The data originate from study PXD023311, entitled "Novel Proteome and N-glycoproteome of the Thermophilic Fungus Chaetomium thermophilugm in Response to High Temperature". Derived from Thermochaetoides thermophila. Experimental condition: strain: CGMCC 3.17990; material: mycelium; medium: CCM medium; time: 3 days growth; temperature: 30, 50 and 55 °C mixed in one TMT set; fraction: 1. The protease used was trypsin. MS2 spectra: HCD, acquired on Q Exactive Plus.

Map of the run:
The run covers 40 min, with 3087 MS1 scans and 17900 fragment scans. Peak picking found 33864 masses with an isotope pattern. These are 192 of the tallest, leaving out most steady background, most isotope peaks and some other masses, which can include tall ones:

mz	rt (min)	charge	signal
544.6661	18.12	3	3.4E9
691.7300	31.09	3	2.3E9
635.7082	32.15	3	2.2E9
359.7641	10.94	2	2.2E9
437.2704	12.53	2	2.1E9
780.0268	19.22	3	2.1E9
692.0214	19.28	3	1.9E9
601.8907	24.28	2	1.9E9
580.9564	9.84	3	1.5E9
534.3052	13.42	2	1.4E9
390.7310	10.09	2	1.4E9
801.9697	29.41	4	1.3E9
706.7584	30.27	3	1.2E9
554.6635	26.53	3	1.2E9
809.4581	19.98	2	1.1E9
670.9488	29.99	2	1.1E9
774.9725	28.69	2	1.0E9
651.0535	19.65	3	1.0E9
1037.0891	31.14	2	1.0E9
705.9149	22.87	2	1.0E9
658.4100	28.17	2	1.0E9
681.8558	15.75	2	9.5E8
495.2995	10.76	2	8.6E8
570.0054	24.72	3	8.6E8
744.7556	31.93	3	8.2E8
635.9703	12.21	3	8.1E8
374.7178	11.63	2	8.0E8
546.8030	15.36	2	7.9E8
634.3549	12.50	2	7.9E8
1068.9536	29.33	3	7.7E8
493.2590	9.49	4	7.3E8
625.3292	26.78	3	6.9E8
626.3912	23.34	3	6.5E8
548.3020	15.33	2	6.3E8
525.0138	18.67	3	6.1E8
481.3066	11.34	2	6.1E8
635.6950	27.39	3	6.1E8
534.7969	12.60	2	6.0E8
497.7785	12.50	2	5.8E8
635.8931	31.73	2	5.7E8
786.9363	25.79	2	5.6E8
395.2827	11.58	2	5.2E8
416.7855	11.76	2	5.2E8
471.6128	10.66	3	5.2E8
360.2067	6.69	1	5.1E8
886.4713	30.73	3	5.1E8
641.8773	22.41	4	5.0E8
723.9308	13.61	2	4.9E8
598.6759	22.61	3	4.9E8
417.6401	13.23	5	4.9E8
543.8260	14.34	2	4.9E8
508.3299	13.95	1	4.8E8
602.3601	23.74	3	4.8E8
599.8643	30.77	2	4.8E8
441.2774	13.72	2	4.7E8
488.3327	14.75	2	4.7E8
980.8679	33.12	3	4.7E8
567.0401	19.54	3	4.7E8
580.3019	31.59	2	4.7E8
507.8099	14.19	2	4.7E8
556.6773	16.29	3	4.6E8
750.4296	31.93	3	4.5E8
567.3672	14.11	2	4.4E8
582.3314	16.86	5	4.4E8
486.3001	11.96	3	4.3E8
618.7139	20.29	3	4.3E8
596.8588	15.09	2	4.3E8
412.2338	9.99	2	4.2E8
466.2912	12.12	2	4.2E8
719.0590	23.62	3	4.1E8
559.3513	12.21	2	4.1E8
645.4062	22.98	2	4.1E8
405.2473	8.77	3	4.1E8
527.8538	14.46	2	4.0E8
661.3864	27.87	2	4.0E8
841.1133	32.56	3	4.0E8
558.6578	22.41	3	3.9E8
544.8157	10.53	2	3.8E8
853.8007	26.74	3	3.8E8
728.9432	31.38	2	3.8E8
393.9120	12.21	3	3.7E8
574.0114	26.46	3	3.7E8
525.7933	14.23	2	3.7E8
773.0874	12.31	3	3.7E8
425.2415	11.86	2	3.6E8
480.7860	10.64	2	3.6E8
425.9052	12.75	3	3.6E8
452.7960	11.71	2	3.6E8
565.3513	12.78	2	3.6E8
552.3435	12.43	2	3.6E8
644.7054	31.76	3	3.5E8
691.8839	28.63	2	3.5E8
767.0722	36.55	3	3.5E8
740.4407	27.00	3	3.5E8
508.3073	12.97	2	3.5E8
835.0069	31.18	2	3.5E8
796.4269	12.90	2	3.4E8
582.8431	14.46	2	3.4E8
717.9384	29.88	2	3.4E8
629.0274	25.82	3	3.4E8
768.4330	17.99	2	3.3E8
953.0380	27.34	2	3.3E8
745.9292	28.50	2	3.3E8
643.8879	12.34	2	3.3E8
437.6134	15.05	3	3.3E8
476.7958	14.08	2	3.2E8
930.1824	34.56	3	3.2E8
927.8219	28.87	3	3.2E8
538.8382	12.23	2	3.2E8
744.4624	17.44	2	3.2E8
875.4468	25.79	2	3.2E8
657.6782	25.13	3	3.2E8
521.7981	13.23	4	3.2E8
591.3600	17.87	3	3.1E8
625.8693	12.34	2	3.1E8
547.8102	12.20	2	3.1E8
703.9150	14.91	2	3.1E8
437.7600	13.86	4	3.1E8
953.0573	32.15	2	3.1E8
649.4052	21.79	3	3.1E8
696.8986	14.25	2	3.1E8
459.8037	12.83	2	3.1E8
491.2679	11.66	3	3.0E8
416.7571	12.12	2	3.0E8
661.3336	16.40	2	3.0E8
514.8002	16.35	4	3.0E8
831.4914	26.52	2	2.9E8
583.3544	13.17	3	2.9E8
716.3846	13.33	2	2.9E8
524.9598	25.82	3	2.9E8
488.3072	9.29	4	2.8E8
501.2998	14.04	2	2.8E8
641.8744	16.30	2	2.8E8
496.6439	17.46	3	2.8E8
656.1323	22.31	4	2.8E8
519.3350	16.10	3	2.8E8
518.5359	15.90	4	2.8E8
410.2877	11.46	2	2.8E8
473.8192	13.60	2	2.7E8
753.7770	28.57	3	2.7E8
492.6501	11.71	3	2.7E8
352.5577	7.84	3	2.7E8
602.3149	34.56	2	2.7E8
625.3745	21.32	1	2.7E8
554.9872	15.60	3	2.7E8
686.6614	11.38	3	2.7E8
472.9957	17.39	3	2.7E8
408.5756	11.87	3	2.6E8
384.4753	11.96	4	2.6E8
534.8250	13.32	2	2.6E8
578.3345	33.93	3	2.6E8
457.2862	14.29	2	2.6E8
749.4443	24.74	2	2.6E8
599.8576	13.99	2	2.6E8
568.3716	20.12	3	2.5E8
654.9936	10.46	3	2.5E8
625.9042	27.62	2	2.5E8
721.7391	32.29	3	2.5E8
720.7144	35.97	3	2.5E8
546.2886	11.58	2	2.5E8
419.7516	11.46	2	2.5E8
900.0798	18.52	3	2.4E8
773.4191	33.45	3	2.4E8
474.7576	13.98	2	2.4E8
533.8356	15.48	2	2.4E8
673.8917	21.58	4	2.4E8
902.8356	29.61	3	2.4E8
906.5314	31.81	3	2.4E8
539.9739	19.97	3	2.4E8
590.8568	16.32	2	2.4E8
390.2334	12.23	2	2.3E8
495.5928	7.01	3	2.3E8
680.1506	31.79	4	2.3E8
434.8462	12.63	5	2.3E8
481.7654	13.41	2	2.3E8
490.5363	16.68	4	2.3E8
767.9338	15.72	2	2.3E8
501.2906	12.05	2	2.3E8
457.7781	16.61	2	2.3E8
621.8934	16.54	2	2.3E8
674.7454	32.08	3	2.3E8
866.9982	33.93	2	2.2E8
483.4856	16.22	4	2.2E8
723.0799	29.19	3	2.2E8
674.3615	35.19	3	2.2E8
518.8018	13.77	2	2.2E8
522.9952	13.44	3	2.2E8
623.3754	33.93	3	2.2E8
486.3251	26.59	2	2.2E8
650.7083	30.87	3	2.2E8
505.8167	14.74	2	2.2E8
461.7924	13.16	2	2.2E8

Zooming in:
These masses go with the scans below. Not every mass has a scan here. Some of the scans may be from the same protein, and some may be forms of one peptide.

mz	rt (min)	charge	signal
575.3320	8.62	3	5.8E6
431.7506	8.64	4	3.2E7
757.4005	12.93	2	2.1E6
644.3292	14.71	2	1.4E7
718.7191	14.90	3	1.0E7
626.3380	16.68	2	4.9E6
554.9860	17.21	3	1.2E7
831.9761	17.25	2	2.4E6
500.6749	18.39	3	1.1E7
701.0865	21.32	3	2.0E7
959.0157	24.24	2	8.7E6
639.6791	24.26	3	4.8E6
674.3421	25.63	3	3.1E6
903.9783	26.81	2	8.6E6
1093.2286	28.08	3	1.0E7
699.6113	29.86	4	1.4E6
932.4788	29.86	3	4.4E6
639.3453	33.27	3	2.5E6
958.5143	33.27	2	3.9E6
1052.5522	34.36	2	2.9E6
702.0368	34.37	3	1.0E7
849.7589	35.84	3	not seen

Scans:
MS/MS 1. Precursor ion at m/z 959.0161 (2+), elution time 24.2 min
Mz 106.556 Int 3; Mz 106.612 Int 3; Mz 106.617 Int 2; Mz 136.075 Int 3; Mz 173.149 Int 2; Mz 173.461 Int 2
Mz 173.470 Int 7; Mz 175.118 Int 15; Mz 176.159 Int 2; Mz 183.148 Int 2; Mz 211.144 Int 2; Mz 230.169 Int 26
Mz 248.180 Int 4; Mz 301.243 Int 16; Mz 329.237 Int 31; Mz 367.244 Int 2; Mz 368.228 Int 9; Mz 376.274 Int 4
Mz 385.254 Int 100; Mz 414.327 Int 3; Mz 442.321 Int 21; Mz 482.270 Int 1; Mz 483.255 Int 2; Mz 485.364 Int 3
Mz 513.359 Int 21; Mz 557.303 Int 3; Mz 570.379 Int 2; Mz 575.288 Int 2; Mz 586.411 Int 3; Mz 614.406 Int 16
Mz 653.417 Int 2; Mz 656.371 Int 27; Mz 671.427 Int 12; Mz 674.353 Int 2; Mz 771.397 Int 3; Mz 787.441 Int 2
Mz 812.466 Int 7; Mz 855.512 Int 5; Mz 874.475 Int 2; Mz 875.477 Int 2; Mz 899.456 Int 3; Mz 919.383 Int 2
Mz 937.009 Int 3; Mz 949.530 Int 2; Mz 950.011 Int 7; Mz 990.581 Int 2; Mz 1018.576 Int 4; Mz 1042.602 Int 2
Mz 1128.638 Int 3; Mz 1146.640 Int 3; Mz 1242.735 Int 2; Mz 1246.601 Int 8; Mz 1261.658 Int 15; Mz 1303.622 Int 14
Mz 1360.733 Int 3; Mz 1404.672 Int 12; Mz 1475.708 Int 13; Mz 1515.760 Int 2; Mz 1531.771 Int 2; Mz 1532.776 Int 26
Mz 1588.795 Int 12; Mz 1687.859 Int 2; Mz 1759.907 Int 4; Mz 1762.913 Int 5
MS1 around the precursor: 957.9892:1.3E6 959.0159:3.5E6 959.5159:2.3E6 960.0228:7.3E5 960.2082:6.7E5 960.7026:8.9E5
Best match: (+229.16)-VLATGPSYQDVGDPLR
Probability correct: 99%
Source protein: Anthranilate synthase component I-like protein (CTHT_0045450, G0S9D5, Chaetomium thermophilum)
Identified fragments:
- 175.118: y1
- 385.254: y3
- 557.303: y5
- 656.371: y6
- 771.397: y7
- 899.456: y8
- 1246.601: y11
- 1303.622: y12
- 1404.672: y13
- 1475.708: y14
- 1588.795: y15
- 329.237: b1
- 442.321: b2
- 513.359: b3
- 614.406: b4
- 671.427: b5
- 855.512: b7
- 1018.576: b8
- 1146.640: b9
- 1261.658: b10
- 1360.733: b11
- 1532.776: b13
- 367.244: y3-H2O
- 368.228: y3-NH3
- 482.270: y4-H2O
- 483.255: y4-NH3
- 653.417: b5-H2O
- 1515.760: b13-NH3
- 301.243: a1
- 414.327: a2
- 485.364: a3
- 586.411: a4
- 990.581: a8
- 950.011: p-H2O++
- 183.148: int PL-CO
- 211.144: int PL
- 136.075: imm Y
- 230.169: cleaved tag

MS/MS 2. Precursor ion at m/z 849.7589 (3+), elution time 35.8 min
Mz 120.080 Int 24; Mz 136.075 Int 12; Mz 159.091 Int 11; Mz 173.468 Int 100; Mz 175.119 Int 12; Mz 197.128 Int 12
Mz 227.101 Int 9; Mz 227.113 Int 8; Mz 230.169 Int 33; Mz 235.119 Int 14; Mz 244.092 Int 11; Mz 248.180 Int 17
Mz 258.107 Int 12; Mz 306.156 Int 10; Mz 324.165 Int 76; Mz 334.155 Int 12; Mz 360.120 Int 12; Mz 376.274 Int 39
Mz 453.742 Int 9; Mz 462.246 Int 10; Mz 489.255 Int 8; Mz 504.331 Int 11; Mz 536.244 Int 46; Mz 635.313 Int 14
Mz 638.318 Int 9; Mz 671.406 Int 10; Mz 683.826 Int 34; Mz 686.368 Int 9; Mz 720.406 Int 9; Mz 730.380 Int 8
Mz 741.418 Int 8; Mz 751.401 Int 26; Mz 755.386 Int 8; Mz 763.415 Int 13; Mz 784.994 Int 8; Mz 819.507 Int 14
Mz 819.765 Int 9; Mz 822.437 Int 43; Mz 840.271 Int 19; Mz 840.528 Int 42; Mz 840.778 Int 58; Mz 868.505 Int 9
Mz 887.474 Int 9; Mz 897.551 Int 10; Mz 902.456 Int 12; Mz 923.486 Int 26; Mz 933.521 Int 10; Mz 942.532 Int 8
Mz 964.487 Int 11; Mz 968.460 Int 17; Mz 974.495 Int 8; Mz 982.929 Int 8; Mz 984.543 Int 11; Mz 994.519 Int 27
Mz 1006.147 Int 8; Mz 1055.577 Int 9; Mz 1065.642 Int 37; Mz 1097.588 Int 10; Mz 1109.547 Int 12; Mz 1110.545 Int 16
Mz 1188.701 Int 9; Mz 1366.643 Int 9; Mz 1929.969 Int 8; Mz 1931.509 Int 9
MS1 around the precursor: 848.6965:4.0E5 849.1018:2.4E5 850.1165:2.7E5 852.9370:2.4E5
Best match: (+229.16)-YNMLATADQELVFWVPDPHA isolated at M+1
Probability correct: 99%
Source protein: Uncharacterized protein (CTHT_0071080, G0SFJ7, Chaetomium thermophilum)
Identified fragments:
- 227.113: y2
- 324.165: y3
- 536.244: y5
- 635.313: y6
- 968.460: y8
- 638.318: b3
- 751.401: b4
- 822.437: b5
- 923.486: b6
- 994.519: b7
- 1109.547: b8
- 1366.643: b10
- 306.156: y3-H2O
- 120.080: imm F
- 136.075: imm Y
- 159.091: imm W
- 230.169: cleaved tag
- 1110.545: b8 M+1

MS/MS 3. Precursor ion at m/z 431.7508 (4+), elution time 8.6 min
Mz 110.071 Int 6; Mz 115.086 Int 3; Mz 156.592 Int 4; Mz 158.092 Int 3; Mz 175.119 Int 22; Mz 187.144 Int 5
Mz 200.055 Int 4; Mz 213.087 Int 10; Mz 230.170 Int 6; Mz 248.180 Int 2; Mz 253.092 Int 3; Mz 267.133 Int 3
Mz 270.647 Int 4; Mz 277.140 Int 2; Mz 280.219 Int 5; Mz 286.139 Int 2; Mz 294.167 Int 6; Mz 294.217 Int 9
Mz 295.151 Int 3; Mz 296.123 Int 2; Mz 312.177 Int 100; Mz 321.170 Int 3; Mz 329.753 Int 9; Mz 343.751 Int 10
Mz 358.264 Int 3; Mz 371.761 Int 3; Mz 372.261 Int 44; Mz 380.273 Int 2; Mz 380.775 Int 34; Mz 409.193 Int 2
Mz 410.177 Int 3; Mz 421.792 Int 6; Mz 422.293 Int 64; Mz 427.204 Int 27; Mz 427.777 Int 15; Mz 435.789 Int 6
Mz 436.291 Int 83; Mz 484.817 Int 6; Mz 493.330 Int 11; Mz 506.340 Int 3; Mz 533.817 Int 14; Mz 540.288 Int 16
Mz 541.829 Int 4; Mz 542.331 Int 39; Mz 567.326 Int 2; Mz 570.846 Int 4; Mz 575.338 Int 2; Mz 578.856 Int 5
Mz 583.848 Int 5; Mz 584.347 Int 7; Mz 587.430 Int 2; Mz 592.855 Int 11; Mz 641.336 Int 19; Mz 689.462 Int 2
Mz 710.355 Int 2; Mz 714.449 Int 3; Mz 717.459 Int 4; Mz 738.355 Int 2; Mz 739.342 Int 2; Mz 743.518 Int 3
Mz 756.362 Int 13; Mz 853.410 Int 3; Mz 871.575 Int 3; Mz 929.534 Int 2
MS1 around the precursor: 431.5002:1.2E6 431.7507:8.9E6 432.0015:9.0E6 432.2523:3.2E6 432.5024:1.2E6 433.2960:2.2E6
Best match: (+229.16)-K(+229.16)VGQPN(+0.98)TIDHR
Probability correct: 99%
Source protein: Inorganic pyrophosphatase (CTHT_0054290, G0SBP3, Chaetomium thermophilum)
Identified fragments:
- 175.119: y1
- 312.177: y2
- 156.592: y2++
- 427.204: y3
- 540.288: y4
- 270.647: y4++
- 641.336: y5
- 321.170: y5++
- 756.362: y6
- 853.410: y7
- 587.430: b1
- 294.217: b1++
- 343.751: b2++
- 743.518: b3
- 372.261: b3++
- 871.575: b4
- 436.291: b4++
- 484.817: b5++
- 542.331: b6++
- 592.855: b7++
- 158.092: y1-NH3
- 294.167: y2-H2O
- 295.151: y2-NH3
- 409.193: y3-H2O
- 410.177: y3-NH3
- 738.355: y6-H2O
- 739.342: y6-NH3
- 427.777: b4-NH3++
- 533.817: b6-NH3++
- 583.848: b7-H2O++
- 584.347: b7-NH3++
- 213.087: int PN(+0.98)
- 253.092: int DH
- 110.071: imm H
- 230.170: cleaved tag

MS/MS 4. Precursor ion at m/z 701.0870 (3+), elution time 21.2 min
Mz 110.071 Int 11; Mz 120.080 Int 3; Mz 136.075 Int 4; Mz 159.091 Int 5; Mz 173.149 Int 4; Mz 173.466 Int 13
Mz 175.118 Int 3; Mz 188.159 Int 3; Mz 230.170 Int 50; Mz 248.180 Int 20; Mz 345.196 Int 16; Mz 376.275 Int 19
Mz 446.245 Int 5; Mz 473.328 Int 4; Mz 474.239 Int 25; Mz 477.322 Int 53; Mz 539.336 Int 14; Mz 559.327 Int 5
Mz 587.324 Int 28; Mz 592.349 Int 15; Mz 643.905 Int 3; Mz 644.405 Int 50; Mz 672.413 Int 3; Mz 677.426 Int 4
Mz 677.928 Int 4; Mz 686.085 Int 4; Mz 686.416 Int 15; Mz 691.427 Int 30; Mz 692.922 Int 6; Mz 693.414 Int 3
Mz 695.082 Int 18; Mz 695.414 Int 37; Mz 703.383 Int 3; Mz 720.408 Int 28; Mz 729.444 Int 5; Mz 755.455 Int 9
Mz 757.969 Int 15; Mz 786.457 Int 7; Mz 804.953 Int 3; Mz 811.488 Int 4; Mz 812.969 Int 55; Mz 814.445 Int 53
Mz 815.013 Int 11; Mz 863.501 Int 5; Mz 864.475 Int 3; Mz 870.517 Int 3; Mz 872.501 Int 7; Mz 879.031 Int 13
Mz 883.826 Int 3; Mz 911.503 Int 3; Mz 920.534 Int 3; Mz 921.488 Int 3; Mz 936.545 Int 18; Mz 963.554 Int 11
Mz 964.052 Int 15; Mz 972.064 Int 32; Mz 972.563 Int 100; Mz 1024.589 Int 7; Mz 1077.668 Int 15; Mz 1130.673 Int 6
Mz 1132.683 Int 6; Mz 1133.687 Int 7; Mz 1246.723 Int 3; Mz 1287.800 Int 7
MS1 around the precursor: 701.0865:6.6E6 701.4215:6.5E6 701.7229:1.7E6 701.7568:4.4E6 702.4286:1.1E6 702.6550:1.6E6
Best match: (+229.16)-DELLNPIK(+229.16)QDTK(+229.16)
Probability correct: 99%
Source protein: Inorganic pyrophosphatase (CTHT_0054290, G0SBP3, Chaetomium thermophilum)
Identified fragments:
- 376.275: y1
- 477.322: y2
- 592.349: y3
- 720.408: y4
- 1077.668: y5
- 539.336: y5++
- 1287.800: y7
- 644.405: y7++
- 757.969: y9++
- 879.031: y11++
- 345.196: b1
- 474.239: b2
- 587.324: b3
- 814.445: b5
- 911.503: b6
- 1024.589: b7
- 691.427: b8++
- 755.455: b9++
- 812.969: b10++
- 703.383: y4-NH3
- 870.517: y11-NH3++
- 446.245: a2
- 559.327: a3
- 786.457: a5
- 695.082: p-H2O+++
- 695.414: p-NH3+++
- 811.488: int PIK(+229.16)QD
- 230.170: cleaved tag

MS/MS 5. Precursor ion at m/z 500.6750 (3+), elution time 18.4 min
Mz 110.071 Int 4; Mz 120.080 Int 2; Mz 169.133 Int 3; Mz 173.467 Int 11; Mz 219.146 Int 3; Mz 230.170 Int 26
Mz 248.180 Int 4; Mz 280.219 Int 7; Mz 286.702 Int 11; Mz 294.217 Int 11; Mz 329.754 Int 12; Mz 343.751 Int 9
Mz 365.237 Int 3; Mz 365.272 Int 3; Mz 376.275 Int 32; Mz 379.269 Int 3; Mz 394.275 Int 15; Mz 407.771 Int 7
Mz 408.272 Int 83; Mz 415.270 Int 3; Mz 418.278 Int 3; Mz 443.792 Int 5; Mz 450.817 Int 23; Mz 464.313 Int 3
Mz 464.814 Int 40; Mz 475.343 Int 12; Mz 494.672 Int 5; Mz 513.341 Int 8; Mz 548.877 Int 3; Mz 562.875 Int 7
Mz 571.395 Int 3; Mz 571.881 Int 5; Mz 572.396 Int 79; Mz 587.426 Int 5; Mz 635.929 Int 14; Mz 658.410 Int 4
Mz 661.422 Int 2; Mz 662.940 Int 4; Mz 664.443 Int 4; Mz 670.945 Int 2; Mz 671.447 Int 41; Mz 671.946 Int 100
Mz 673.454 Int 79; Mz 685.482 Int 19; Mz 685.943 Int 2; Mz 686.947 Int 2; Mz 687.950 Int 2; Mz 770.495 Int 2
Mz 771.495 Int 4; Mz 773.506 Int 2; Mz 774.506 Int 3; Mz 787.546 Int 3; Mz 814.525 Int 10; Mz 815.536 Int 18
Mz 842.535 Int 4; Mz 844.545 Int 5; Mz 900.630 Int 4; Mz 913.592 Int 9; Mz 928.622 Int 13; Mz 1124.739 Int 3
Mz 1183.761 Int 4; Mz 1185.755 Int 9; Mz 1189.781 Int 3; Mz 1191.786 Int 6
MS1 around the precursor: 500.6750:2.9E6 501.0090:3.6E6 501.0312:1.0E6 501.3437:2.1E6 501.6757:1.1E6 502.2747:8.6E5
Best match: (+229.16)-K(+229.16)VELPVK(+229.16)
Probability correct: 99%
Source protein: Putative acetoacetyl-CoA protein (CTHT_0029310, G0S843, Chaetomium thermophilum)
Identified fragments:
- 376.275: y1
- 475.343: y2
- 572.396: y3
- 286.702: y3++
- 685.482: y4
- 814.525: y5
- 913.592: y6
- 587.426: b1
- 294.217: b1++
- 343.751: b2++
- 815.536: b3
- 408.272: b3++
- 928.622: b4
- 464.814: b4++
- 513.341: b5++
- 1124.739: b6
- 562.875: b6++
- 787.546: a3
- 900.630: a4
- 494.672: p-H2O+++
- 230.170: cleaved tag

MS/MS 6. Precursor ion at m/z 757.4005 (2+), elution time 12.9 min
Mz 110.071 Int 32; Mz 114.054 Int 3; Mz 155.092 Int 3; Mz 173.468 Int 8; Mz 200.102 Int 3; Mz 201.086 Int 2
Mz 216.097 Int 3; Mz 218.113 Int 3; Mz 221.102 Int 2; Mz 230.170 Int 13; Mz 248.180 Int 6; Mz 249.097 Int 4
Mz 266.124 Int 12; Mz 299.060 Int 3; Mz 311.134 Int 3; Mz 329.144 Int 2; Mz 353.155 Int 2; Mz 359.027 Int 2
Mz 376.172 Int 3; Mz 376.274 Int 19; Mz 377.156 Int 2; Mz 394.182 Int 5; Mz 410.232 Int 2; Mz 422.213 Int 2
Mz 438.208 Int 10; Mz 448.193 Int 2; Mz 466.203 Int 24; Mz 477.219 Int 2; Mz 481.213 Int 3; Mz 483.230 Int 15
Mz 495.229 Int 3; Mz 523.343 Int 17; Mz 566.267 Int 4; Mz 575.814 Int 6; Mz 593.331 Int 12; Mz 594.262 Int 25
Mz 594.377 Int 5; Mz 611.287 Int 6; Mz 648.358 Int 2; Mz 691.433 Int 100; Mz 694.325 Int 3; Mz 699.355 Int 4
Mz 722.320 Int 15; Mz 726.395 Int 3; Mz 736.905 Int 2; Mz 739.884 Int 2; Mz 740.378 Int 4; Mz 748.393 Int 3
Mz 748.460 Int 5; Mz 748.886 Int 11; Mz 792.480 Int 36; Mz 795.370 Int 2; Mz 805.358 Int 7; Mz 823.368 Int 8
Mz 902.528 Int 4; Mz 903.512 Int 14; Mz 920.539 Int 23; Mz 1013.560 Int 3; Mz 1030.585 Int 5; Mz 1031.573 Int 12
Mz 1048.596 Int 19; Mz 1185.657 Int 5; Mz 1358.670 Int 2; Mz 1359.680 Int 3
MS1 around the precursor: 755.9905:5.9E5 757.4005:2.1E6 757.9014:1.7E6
Best match: (+42.01)-ASQHQQTPAFK(+229.16)
Probability correct: 99%
Source protein: Putative asparagine-rich protein (CTHT_0028470, G0S7Q7, Chaetomium thermophilum)
Identified fragments:
- 376.274: y1
- 523.343: y2
- 594.377: y3
- 691.433: y4
- 792.480: y5
- 920.539: y6
- 1048.596: y7
- 1185.657: y8
- 593.331: y8++
- 114.054: b1
- 201.086: b2
- 329.144: b3
- 466.203: b4
- 594.262: b5
- 722.320: b6
- 823.368: b7
- 902.528: y6-H2O
- 903.512: y6-NH3
- 1030.585: y7-H2O
- 1031.573: y7-NH3
- 648.358: y9-H2O++
- 311.134: b3-H2O
- 448.193: b4-H2O
- 805.358: b7-H2O
- 438.208: a4
- 566.267: a5
- 694.325: a6
- 795.370: a7
- 748.393: p-H2O++
- 748.886: p-NH3++
- 216.097: int SQ
- 266.124: int QH
- 353.155: int SQH
- 394.182: int QHQ
- 481.213: int SQHQ
- 495.229: int HQQT
- 110.071: imm H
- 230.170: cleaved tag

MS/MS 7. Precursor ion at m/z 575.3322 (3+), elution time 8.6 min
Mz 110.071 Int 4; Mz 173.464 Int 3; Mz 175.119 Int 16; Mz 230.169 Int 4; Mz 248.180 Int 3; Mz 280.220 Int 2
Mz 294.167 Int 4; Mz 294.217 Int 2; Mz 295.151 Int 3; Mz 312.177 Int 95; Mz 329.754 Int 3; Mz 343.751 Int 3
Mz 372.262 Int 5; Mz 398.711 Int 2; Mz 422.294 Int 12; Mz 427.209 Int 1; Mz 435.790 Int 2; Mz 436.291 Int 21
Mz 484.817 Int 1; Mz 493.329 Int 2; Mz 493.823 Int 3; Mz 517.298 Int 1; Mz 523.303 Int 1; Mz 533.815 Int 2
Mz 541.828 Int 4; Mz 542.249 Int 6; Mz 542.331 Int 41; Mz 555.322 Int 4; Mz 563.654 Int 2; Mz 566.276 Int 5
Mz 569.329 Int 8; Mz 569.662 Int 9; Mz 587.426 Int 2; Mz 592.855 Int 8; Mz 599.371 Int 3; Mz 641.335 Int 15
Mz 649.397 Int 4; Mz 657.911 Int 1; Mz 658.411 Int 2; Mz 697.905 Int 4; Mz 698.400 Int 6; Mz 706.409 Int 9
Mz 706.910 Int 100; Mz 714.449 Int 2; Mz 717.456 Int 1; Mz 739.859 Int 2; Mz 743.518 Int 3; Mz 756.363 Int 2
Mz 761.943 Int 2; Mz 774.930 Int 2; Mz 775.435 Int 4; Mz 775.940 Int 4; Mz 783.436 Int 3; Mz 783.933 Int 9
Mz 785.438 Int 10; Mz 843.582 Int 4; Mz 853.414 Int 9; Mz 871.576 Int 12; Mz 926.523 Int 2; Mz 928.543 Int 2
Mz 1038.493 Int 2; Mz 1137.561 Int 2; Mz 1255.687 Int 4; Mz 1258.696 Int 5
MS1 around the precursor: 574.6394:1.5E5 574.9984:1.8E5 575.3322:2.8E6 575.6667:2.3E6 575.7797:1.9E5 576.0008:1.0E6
Same neutral mass as scan 3, in a different charge state and at about the same time. Recurring here: scan 3's b6++, b7++, y1, y2, y3, y5, y6 and y7.
Best match: (+229.16)-K(+229.16)VGQPN(+0.98)TIDHR
Probability correct: 99%
Source protein: Inorganic pyrophosphatase (CTHT_0054290, G0SBP3, Chaetomium thermophilum)
Identified fragments:
- 175.119: y1
- 312.177: y2
- 427.209: y3
- 641.335: y5
- 756.363: y6
- 853.414: y7
- 1038.493: y9
- 1137.561: y10
- 587.426: b1
- 294.217: b1++
- 343.751: b2++
- 743.518: b3
- 372.262: b3++
- 871.576: b4
- 436.291: b4++
- 484.817: b5++
- 542.331: b6++
- 592.855: b7++
- 649.397: b8++
- 706.910: b9++
- 775.435: b10++
- 294.167: y2-H2O
- 295.151: y2-NH3
- 533.815: b6-NH3++
- 697.905: b9-H2O++
- 698.400: b9-NH3++
- 843.582: a4
- 569.329: p-H2O+++
- 569.662: p-NH3+++
- 110.071: imm H
- 230.169: cleaved tag
- 775.940: b10++ M+1

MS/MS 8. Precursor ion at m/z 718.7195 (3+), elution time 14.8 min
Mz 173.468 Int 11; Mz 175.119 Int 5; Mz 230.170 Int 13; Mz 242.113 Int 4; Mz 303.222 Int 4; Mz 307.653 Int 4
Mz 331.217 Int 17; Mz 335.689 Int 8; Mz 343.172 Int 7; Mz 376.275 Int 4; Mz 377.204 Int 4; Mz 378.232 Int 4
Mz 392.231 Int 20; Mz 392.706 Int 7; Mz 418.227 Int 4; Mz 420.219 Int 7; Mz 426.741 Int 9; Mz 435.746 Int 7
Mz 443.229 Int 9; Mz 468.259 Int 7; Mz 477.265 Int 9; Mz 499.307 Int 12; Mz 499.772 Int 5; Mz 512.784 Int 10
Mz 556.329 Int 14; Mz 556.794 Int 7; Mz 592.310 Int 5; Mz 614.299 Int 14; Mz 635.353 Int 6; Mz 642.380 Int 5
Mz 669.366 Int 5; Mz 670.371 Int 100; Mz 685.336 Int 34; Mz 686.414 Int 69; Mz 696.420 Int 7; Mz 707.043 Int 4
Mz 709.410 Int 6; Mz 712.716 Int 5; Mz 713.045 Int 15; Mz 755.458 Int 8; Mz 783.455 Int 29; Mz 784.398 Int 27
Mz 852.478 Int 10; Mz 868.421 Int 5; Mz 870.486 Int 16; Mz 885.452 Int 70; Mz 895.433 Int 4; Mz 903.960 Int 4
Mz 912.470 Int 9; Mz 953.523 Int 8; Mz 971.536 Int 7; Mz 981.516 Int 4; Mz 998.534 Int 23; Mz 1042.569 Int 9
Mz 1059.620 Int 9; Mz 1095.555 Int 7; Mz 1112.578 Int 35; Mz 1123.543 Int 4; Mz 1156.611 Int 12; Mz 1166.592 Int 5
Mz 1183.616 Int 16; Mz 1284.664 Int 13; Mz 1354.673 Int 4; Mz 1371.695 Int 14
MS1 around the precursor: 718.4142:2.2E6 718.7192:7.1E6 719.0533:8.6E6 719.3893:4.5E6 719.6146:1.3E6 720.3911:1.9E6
Best match: (+229.16)-TPAGNISTANLTVAH(+57.02)SASR
Probability correct: 90%
Source protein: Inorganic pyrophosphatase (CTHT_0054290, G0SBP3, Chaetomium thermophilum)
Identified fragments:
- 175.119: y1
- 420.219: y4
- 614.299: y5
- 307.653: y5++
- 685.336: y6
- 343.172: y6++
- 784.398: y7
- 392.706: y7++
- 885.452: y8
- 443.229: y8++
- 998.534: y9
- 499.772: y9++
- 1112.578: y10
- 556.794: y10++
- 1183.616: y11
- 592.310: y11++
- 1284.664: y12
- 1371.695: y13
- 912.470: y18++
- 331.217: b1
- 499.307: b3
- 556.329: b4
- 670.371: b5
- 783.455: b6
- 870.486: b7
- 971.536: b8
- 1042.569: b9
- 1156.611: b10
- 868.421: y8-NH3
- 981.516: y9-NH3
- 1095.555: y10-NH3
- 1166.592: y11-NH3
- 1354.673: y13-NH3
- 903.960: y18-NH3++
- 852.478: b7-H2O
- 953.523: b8-H2O
- 303.222: a1
- 642.380: a5
- 755.458: a6
- 712.716: p-H2O+++
- 713.045: p-NH3+++
- 230.170: cleaved tag

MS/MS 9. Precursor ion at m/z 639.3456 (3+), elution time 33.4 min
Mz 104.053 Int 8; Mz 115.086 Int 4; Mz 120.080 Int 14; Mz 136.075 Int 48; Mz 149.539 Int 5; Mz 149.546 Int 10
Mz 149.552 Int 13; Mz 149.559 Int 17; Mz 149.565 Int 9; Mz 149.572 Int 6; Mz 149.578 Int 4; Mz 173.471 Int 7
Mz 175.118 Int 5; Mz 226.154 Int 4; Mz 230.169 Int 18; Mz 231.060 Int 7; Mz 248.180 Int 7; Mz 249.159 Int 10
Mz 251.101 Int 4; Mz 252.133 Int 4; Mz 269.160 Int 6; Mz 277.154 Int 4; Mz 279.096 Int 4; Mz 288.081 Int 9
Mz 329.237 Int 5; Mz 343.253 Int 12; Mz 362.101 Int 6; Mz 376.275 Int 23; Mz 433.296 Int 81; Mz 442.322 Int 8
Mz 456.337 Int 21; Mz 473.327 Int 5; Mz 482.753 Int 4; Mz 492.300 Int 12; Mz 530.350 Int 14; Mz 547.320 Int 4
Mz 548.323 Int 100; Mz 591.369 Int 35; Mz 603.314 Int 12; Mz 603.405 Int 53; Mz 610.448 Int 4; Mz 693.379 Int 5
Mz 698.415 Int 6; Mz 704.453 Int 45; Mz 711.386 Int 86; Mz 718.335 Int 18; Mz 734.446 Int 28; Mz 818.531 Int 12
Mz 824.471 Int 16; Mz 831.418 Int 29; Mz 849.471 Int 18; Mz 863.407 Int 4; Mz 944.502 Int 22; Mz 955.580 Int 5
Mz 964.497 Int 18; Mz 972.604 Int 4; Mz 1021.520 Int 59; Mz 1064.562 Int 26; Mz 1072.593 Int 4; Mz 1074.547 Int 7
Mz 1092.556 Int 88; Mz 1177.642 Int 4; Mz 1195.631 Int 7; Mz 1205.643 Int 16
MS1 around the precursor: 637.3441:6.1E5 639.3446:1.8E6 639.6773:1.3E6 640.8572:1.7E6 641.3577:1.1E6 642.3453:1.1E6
Best match: (+229.16)-LLFMDDGALYN(+0.98)GK(+229.16)
Probability correct: 99%
Source protein: Putative acetoacetyl-CoA protein (CTHT_0029310, G0S843, Chaetomium thermophilum)
Identified fragments:
- 376.275: y1
- 433.296: y2
- 548.323: y3
- 711.386: y4
- 824.471: y5
- 343.253: b1
- 456.337: b2
- 603.405: b3
- 734.446: b4
- 849.471: b5
- 964.497: b6
- 1021.520: b7
- 1092.556: b8
- 1205.643: b9
- 693.379: y4-H2O
- 1074.547: b8-H2O
- 1064.562: a8
- 1177.642: a9
- 231.060: int DD
- 249.159: int LY-CO
- 251.101: int YN(+0.98)-CO
- 277.154: int LY
- 279.096: int YN(+0.98)
- 288.081: int DDG
- 362.101: int MDD
- 104.053: imm M
- 120.080: imm F
- 136.075: imm Y
- 230.169: cleaved tag

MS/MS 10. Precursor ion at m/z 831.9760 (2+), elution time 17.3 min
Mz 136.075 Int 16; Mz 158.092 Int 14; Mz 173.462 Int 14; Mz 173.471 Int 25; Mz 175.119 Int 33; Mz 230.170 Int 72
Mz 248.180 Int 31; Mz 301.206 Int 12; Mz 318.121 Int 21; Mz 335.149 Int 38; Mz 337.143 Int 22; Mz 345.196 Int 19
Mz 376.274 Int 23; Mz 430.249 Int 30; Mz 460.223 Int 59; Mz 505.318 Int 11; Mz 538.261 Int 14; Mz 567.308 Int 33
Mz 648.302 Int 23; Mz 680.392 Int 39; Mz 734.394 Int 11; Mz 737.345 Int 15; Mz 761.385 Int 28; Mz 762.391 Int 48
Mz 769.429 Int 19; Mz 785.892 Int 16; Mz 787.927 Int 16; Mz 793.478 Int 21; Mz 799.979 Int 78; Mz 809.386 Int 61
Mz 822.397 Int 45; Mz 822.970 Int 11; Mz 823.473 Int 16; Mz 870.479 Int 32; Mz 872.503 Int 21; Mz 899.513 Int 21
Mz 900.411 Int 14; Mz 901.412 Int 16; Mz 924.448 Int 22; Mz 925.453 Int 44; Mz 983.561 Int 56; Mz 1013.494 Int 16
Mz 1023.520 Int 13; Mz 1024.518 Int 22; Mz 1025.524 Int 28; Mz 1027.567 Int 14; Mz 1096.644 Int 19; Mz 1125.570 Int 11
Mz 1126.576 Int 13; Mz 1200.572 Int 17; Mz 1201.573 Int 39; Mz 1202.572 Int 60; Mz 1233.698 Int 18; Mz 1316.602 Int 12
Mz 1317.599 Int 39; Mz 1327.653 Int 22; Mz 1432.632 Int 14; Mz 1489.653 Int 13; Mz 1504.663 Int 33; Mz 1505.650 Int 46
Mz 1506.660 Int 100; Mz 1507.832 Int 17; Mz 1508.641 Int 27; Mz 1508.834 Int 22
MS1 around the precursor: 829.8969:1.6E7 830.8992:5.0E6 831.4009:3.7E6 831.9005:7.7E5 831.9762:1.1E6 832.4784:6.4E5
Best match: (+229.16)-AEHILTTYEK(+229.16)
Probability correct: 99%
Source protein: N-terminal acetyltransferase-like protein (CTHT_0031530, G0S4M4, Chaetomium thermophilum)
Identified fragments:
- 376.274: y1
- 505.318: y2
- 769.429: y4
- 870.479: y5
- 983.561: y6
- 1096.644: y7
- 1233.698: y8
- 301.206: b1
- 430.249: b2
- 567.308: b3
- 680.392: b4
- 793.478: b5
- 822.970: p-H2O++
- 136.075: imm Y
- 230.170: cleaved tag
- 823.473: p-H2O++ M+1

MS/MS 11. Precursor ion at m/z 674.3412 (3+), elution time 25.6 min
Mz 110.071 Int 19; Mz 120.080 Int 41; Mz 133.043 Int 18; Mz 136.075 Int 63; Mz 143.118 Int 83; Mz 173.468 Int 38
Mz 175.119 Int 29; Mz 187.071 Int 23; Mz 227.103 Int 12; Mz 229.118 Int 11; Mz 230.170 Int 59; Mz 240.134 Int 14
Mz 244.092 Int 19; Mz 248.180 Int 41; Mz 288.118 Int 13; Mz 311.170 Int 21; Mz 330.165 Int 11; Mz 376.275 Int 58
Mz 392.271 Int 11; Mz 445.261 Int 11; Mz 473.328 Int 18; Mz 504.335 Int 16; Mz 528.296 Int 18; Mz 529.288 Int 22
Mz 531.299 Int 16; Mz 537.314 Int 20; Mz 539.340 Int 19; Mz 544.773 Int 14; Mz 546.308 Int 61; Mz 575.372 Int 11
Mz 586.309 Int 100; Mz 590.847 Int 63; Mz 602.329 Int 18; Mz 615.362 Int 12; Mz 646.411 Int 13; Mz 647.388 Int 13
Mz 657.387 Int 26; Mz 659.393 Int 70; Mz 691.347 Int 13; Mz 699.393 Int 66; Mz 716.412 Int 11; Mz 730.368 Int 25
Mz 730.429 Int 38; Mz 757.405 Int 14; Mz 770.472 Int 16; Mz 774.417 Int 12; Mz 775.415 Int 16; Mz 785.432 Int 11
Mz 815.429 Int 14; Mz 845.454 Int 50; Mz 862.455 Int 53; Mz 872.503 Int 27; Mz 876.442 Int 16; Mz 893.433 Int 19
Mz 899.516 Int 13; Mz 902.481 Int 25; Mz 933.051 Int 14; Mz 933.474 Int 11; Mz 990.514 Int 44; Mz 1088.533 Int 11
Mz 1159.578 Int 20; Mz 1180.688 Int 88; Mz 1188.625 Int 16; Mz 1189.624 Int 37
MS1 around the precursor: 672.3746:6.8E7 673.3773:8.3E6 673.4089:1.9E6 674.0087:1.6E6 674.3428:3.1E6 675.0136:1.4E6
Best match: (+229.16)-GSATIADGEGAYIGPWAR
Probability correct: 90%
Source protein: Uncharacterized protein (CTHT_0017830, G0S2N1, Chaetomium thermophilum)
Identified fragments:
- 175.119: y1
- 529.288: y4
- 586.309: y5
- 699.393: y6
- 862.455: y7
- 990.514: y9
- 445.261: b3
- 546.308: b4
- 659.393: b5
- 730.429: b6
- 845.454: b7
- 902.481: b8
- 1088.533: b10
- 1159.578: b11
- 528.296: b4-H2O
- 244.092: int ADG
- 136.075: imm Y
- 230.170: cleaved tag

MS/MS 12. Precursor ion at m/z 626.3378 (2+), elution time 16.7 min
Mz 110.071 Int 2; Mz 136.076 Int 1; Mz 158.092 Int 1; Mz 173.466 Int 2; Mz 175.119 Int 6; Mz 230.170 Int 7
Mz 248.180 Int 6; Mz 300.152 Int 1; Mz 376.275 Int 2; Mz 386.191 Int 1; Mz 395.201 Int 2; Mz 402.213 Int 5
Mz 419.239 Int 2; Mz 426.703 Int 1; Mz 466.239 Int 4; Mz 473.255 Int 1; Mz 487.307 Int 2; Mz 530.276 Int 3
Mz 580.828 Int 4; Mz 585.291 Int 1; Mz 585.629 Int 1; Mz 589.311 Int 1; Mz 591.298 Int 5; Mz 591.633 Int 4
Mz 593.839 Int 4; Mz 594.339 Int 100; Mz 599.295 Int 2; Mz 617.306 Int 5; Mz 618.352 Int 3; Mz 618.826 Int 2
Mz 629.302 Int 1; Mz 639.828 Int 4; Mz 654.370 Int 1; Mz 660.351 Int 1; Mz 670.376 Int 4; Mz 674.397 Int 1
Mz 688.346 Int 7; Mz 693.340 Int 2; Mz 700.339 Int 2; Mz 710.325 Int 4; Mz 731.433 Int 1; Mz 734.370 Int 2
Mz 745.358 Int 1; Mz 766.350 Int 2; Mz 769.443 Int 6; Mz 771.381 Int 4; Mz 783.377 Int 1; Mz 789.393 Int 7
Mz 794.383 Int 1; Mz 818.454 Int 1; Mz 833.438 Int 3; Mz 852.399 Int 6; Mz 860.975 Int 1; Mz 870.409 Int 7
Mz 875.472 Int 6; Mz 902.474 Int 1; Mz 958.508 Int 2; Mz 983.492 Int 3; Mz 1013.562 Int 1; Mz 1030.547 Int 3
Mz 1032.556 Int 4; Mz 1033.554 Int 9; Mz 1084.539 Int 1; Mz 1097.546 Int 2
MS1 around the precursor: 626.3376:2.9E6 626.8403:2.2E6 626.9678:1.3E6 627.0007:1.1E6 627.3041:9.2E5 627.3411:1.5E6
Best match: (+229.16)-M(+15.99)GGSGVVPFR
Probability correct: 90%
Source protein: Putative asparagine-rich protein (CTHT_0028470, G0S7Q7, Chaetomium thermophilum)
Identified fragments:
- 175.119: y1
- 419.239: y3
- 674.397: y6
- 818.454: y8
- 875.472: y9
- 734.370: b6
- 833.438: b7
- 158.092: y1-NH3
- 402.213: y3-NH3
- 670.376: b6-CH4SO
- 769.443: b7-CH4SO
- 1013.562: b9-CH4SO
- 594.339: p-CH4SO++
- 230.170: cleaved tag

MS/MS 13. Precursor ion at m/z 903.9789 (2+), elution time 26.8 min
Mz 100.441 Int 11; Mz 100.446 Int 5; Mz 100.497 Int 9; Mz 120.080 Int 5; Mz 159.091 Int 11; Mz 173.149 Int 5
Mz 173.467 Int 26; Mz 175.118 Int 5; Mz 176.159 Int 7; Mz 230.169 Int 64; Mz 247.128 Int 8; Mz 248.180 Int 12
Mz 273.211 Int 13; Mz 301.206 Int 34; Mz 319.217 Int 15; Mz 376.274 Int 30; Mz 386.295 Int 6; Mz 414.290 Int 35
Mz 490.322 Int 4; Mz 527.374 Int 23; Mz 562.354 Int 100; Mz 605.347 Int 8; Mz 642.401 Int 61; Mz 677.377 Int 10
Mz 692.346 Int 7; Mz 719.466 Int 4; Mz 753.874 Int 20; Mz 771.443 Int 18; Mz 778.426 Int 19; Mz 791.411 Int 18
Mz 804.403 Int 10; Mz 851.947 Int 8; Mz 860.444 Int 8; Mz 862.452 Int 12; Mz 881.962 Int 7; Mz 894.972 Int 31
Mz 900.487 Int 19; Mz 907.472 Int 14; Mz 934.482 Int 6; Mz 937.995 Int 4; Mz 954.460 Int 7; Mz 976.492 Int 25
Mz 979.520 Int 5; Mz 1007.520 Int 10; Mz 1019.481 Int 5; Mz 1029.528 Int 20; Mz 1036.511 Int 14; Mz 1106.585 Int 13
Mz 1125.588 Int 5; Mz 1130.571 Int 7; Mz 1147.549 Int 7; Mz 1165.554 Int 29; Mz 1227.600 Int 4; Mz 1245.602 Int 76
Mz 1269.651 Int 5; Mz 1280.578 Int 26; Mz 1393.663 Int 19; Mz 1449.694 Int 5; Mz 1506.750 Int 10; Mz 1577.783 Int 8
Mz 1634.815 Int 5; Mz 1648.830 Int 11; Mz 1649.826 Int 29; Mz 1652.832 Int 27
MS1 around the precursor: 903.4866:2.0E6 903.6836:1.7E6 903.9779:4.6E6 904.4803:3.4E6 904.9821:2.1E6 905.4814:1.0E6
Best match: (+229.16)-ALLDEEETDWK(+229.16)
Probability correct: 99%
Source protein: Inorganic pyrophosphatase (CTHT_0054290, G0SBP3, Chaetomium thermophilum)
Identified fragments:
- 376.274: y1
- 562.354: y2
- 677.377: y3
- 778.426: y4
- 907.472: y5
- 1036.511: y6
- 1165.554: y7
- 1280.578: y8
- 1393.663: y9
- 1506.750: y10
- 753.874: y10++
- 301.206: b1
- 414.290: b2
- 527.374: b3
- 642.401: b4
- 771.443: b5
- 900.487: b6
- 1029.528: b7
- 1130.571: b8
- 1245.602: b9
- 1019.481: y6-NH3
- 1147.549: y7-H2O
- 1227.600: b9-H2O
- 273.211: a1
- 386.295: a2
- 894.972: p-H2O++
- 159.091: imm W
- 230.169: cleaved tag

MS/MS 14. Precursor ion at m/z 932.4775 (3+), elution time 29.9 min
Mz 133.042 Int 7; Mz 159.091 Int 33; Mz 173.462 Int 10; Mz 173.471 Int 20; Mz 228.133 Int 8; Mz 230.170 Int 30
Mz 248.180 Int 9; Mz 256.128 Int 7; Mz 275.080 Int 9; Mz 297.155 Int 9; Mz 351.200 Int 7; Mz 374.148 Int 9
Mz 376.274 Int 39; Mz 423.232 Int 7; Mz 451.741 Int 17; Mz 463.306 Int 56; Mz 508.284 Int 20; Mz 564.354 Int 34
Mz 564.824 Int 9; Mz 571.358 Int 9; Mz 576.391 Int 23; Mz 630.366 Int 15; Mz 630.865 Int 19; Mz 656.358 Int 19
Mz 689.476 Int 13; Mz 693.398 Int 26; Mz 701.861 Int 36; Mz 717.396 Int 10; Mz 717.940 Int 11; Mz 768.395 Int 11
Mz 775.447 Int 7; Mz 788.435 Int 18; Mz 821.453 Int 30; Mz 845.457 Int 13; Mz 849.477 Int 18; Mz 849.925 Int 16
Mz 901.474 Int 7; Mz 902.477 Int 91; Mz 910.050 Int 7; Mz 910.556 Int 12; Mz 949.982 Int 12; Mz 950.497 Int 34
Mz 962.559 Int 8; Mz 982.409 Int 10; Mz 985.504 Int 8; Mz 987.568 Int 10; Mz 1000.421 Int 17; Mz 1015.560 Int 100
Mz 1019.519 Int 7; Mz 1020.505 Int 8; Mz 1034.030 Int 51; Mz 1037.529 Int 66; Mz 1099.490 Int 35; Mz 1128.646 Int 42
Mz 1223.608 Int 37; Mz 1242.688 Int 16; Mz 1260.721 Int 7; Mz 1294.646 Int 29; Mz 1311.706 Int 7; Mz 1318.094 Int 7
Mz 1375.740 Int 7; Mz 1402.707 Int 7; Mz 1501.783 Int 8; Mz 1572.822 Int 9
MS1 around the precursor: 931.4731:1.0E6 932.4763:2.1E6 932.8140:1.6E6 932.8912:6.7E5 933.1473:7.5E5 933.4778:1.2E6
Best match: (+229.16)-LTADSAGGIINC(+57.02)VAWSEQETSK(+229.16)
Probability correct: 99%
Source protein: Uncharacterized protein (CTHT_0017830, G0S2N1, Chaetomium thermophilum)
Identified fragments:
- 376.274: y1
- 463.306: y2
- 564.354: y3
- 693.398: y4
- 821.453: y5
- 950.497: y6
- 1037.529: y7
- 1223.608: y8
- 1294.646: y9
- 630.366: b4
- 717.396: b5
- 788.435: b6
- 845.457: b7
- 902.477: b8
- 1015.560: b9
- 1128.646: b10
- 1242.688: b11
- 1402.707: b12
- 1501.783: b13
- 1572.822: b14
- 1019.519: y7-H2O
- 1020.505: y7-NH3
- 987.568: a9
- 228.133: int IN
- 275.080: int NC(+57.02)
- 374.148: int NC(+57.02)V
- 133.042: imm C(cam)
- 159.091: imm W
- 230.170: cleaved tag

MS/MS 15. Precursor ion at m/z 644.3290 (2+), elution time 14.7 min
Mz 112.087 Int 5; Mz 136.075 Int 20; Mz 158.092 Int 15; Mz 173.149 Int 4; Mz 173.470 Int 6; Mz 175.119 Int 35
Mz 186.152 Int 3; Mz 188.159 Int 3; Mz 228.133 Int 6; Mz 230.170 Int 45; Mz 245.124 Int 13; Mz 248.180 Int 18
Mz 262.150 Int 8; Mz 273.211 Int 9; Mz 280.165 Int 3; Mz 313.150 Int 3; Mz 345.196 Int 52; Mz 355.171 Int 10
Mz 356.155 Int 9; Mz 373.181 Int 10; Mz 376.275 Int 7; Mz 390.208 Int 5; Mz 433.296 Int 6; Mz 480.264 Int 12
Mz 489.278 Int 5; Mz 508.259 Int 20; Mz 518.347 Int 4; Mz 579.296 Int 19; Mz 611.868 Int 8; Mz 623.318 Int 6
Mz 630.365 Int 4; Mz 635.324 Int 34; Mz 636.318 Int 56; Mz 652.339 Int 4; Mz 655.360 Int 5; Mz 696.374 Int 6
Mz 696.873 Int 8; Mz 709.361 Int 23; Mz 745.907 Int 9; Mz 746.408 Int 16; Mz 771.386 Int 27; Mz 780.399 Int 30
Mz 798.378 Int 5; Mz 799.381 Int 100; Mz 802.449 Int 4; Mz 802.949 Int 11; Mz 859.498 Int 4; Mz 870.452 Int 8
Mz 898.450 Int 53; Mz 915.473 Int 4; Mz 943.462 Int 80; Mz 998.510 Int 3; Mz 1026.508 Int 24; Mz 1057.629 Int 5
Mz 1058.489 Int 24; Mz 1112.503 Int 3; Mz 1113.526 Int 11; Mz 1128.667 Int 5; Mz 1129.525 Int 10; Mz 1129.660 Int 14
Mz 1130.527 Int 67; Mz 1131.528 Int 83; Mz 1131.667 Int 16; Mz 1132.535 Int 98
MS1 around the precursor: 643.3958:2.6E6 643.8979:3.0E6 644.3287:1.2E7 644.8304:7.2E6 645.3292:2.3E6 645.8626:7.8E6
Best match: (+229.16)-DYAGYVQSR
Probability correct: 99%
Source protein: N-terminal acetyltransferase-like protein (CTHT_0031530, G0S4M4, Chaetomium thermophilum)
Identified fragments:
- 175.119: y1
- 262.150: y2
- 390.208: y3
- 489.278: y4
- 652.339: y5
- 709.361: y6
- 780.399: y7
- 943.462: y8
- 345.196: b1
- 508.259: b2
- 579.296: b3
- 636.318: b4
- 799.381: b5
- 898.450: b6
- 1026.508: b7
- 158.092: y1-NH3
- 245.124: y2-NH3
- 373.181: y3-NH3
- 480.264: a2
- 771.386: a5
- 870.452: a6
- 998.510: a7
- 635.324: p-H2O++
- 228.133: int VQ
- 112.087: imm R-NH3
- 136.075: imm Y
- 230.170: cleaved tag

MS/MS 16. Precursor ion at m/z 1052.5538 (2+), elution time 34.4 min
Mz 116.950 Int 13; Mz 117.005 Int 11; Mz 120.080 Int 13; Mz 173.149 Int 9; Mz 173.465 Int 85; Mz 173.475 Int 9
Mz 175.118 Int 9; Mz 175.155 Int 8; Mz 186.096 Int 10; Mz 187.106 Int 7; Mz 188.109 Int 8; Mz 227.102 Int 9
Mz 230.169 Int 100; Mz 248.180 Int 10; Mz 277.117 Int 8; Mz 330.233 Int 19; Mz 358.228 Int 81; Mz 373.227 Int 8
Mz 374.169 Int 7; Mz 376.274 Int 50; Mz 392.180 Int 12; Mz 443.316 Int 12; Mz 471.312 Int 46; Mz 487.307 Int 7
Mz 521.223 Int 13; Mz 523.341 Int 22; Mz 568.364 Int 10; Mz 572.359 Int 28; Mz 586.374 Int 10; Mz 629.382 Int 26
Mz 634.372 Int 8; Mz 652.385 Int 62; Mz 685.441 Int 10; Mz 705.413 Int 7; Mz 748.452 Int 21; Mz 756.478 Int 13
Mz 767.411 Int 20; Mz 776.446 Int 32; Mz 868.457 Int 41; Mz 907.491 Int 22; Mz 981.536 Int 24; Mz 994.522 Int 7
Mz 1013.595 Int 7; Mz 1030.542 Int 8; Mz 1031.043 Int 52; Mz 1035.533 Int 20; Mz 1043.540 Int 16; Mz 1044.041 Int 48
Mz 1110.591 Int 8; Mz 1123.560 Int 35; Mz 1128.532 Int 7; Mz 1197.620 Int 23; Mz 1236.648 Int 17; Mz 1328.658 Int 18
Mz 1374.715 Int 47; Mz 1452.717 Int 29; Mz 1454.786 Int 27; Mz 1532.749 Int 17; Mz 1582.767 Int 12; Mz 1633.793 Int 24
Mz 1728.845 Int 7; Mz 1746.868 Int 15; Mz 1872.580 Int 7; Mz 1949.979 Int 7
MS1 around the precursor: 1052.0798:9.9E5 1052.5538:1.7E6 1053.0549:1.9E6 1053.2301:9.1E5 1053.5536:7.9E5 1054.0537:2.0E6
Best match: (+229.16)-QITGFMSEITDEFK(+229.16)
Probability correct: 99%
Source protein: Coatomer subunit gamma (CTHT_0012100, G0S125, Chaetomium thermophilum)
Identified fragments:
- 376.274: y1
- 523.341: y2
- 652.385: y3
- 767.411: y4
- 868.457: y5
- 981.536: y6
- 1110.591: y7
- 1197.620: y8
- 1328.658: y9
- 1532.749: y11
- 1633.793: y12
- 1746.868: y13
- 358.228: b1
- 471.312: b2
- 572.359: b3
- 629.382: b4
- 776.446: b5
- 907.491: b6
- 994.522: b7
- 1123.560: b8
- 1236.648: b9
- 1452.717: b11
- 1728.845: b13
- 634.372: y3-H2O
- 330.233: a1
- 443.316: a2
- 748.452: a5
- 1043.540: p-H2O++
- 1044.041: p-NH3++
- 277.117: int EF
- 120.080: imm F
- 230.169: cleaved tag

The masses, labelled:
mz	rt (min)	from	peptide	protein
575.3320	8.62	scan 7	(+229.16)-K(+229.16)VGQPN(+0.98)TIDHR	Inorganic pyrophosphatase (G0SBP3)
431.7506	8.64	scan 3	(+229.16)-K(+229.16)VGQPN(+0.98)TIDHR	Inorganic pyrophosphatase (G0SBP3)
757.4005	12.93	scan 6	(+42.01)-ASQHQQTPAFK(+229.16)	Putative asparagine-rich protein (G0S7Q7)
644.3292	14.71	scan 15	(+229.16)-DYAGYVQSR	N-terminal acetyltransferase-like protein (G0S4M4)
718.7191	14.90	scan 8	(+229.16)-TPAGNISTANLTVAH(+57.02)SASR	Inorganic pyrophosphatase (G0SBP3)
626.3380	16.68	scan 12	(+229.16)-M(+15.99)GGSGVVPFR	Putative asparagine-rich protein (G0S7Q7)
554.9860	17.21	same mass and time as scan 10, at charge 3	(+229.16)-AEHILTTYEK(+229.16)	N-terminal acetyltransferase-like protein (G0S4M4)
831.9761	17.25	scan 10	(+229.16)-AEHILTTYEK(+229.16)	N-terminal acetyltransferase-like protein (G0S4M4)
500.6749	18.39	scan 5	(+229.16)-K(+229.16)VELPVK(+229.16)	Putative acetoacetyl-CoA protein (G0S843)
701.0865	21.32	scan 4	(+229.16)-DELLNPIK(+229.16)QDTK(+229.16)	Inorganic pyrophosphatase (G0SBP3)
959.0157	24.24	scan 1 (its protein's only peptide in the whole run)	(+229.16)-VLATGPSYQDVGDPLR	Anthranilate synthase component I-like protein (G0S9D5) (rests on one peptide)
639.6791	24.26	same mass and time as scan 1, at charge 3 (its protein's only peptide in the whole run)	(+229.16)-VLATGPSYQDVGDPLR	Anthranilate synthase component I-like protein (G0S9D5) (rests on one peptide)
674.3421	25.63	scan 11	(+229.16)-GSATIADGEGAYIGPWAR	Uncharacterized protein (G0S2N1)
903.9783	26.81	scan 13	(+229.16)-ALLDEEETDWK(+229.16)	Inorganic pyrophosphatase (G0SBP3)
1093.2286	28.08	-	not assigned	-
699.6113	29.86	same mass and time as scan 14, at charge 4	(+229.16)-LTADSAGGIINC(+57.02)VAWSEQETSK(+229.16)	Uncharacterized protein (G0S2N1)
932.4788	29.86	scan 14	(+229.16)-LTADSAGGIINC(+57.02)VAWSEQETSK(+229.16)	Uncharacterized protein (G0S2N1)
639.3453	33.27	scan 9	(+229.16)-LLFMDDGALYN(+0.98)GK(+229.16)	Putative acetoacetyl-CoA protein (G0S843)
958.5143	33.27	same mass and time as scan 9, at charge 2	(+229.16)-LLFMDDGALYN(+0.98)GK(+229.16)	Putative acetoacetyl-CoA protein (G0S843)
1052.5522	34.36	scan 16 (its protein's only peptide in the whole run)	(+229.16)-QITGFMSEITDEFK(+229.16)	Coatomer subunit gamma (G0S125) (rests on one peptide)
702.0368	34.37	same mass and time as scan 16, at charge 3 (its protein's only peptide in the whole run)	(+229.16)-QITGFMSEITDEFK(+229.16)	Coatomer subunit gamma (G0S125) (rests on one peptide)
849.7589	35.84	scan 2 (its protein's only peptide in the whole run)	(+229.16)-YNMLATADQELVFWVPDPHA isolated at M+1	Uncharacterized protein (G0SFJ7) (rests on one peptide)

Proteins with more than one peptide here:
- Scans 3, 4, 7, 8 and 13: 4 peptides of Inorganic pyrophosphatase (CTHT_0054290, G0SBP3, Chaetomium thermophilum). These scans cover residues 105-115, 161-172, 243-253 and 333-351 of its 386 residues.
- Scans 5 and 9: 2 peptides of Putative acetoacetyl-CoA protein (CTHT_0029310, G0S843, Chaetomium thermophilum). These scans cover residues 216-228 and 625-631 of its 670 residues.
- Scans 6 and 12: 2 peptides of Putative asparagine-rich protein (CTHT_0028470, G0S7Q7, Chaetomium thermophilum). These scans cover residues 2-12 and 419-428 of its 615 residues.
- Scans 10 and 15: 2 peptides of N-terminal acetyltransferase-like protein (CTHT_0031530, G0S4M4, Chaetomium thermophilum). These scans cover residues 126-134 and 164-173 of its 744 residues.
- Scans 11 and 14: 2 peptides of Uncharacterized protein (CTHT_0017830, G0S2N1, Chaetomium thermophilum). These scans cover residues 123-140 and 512-533 of its 547 residues.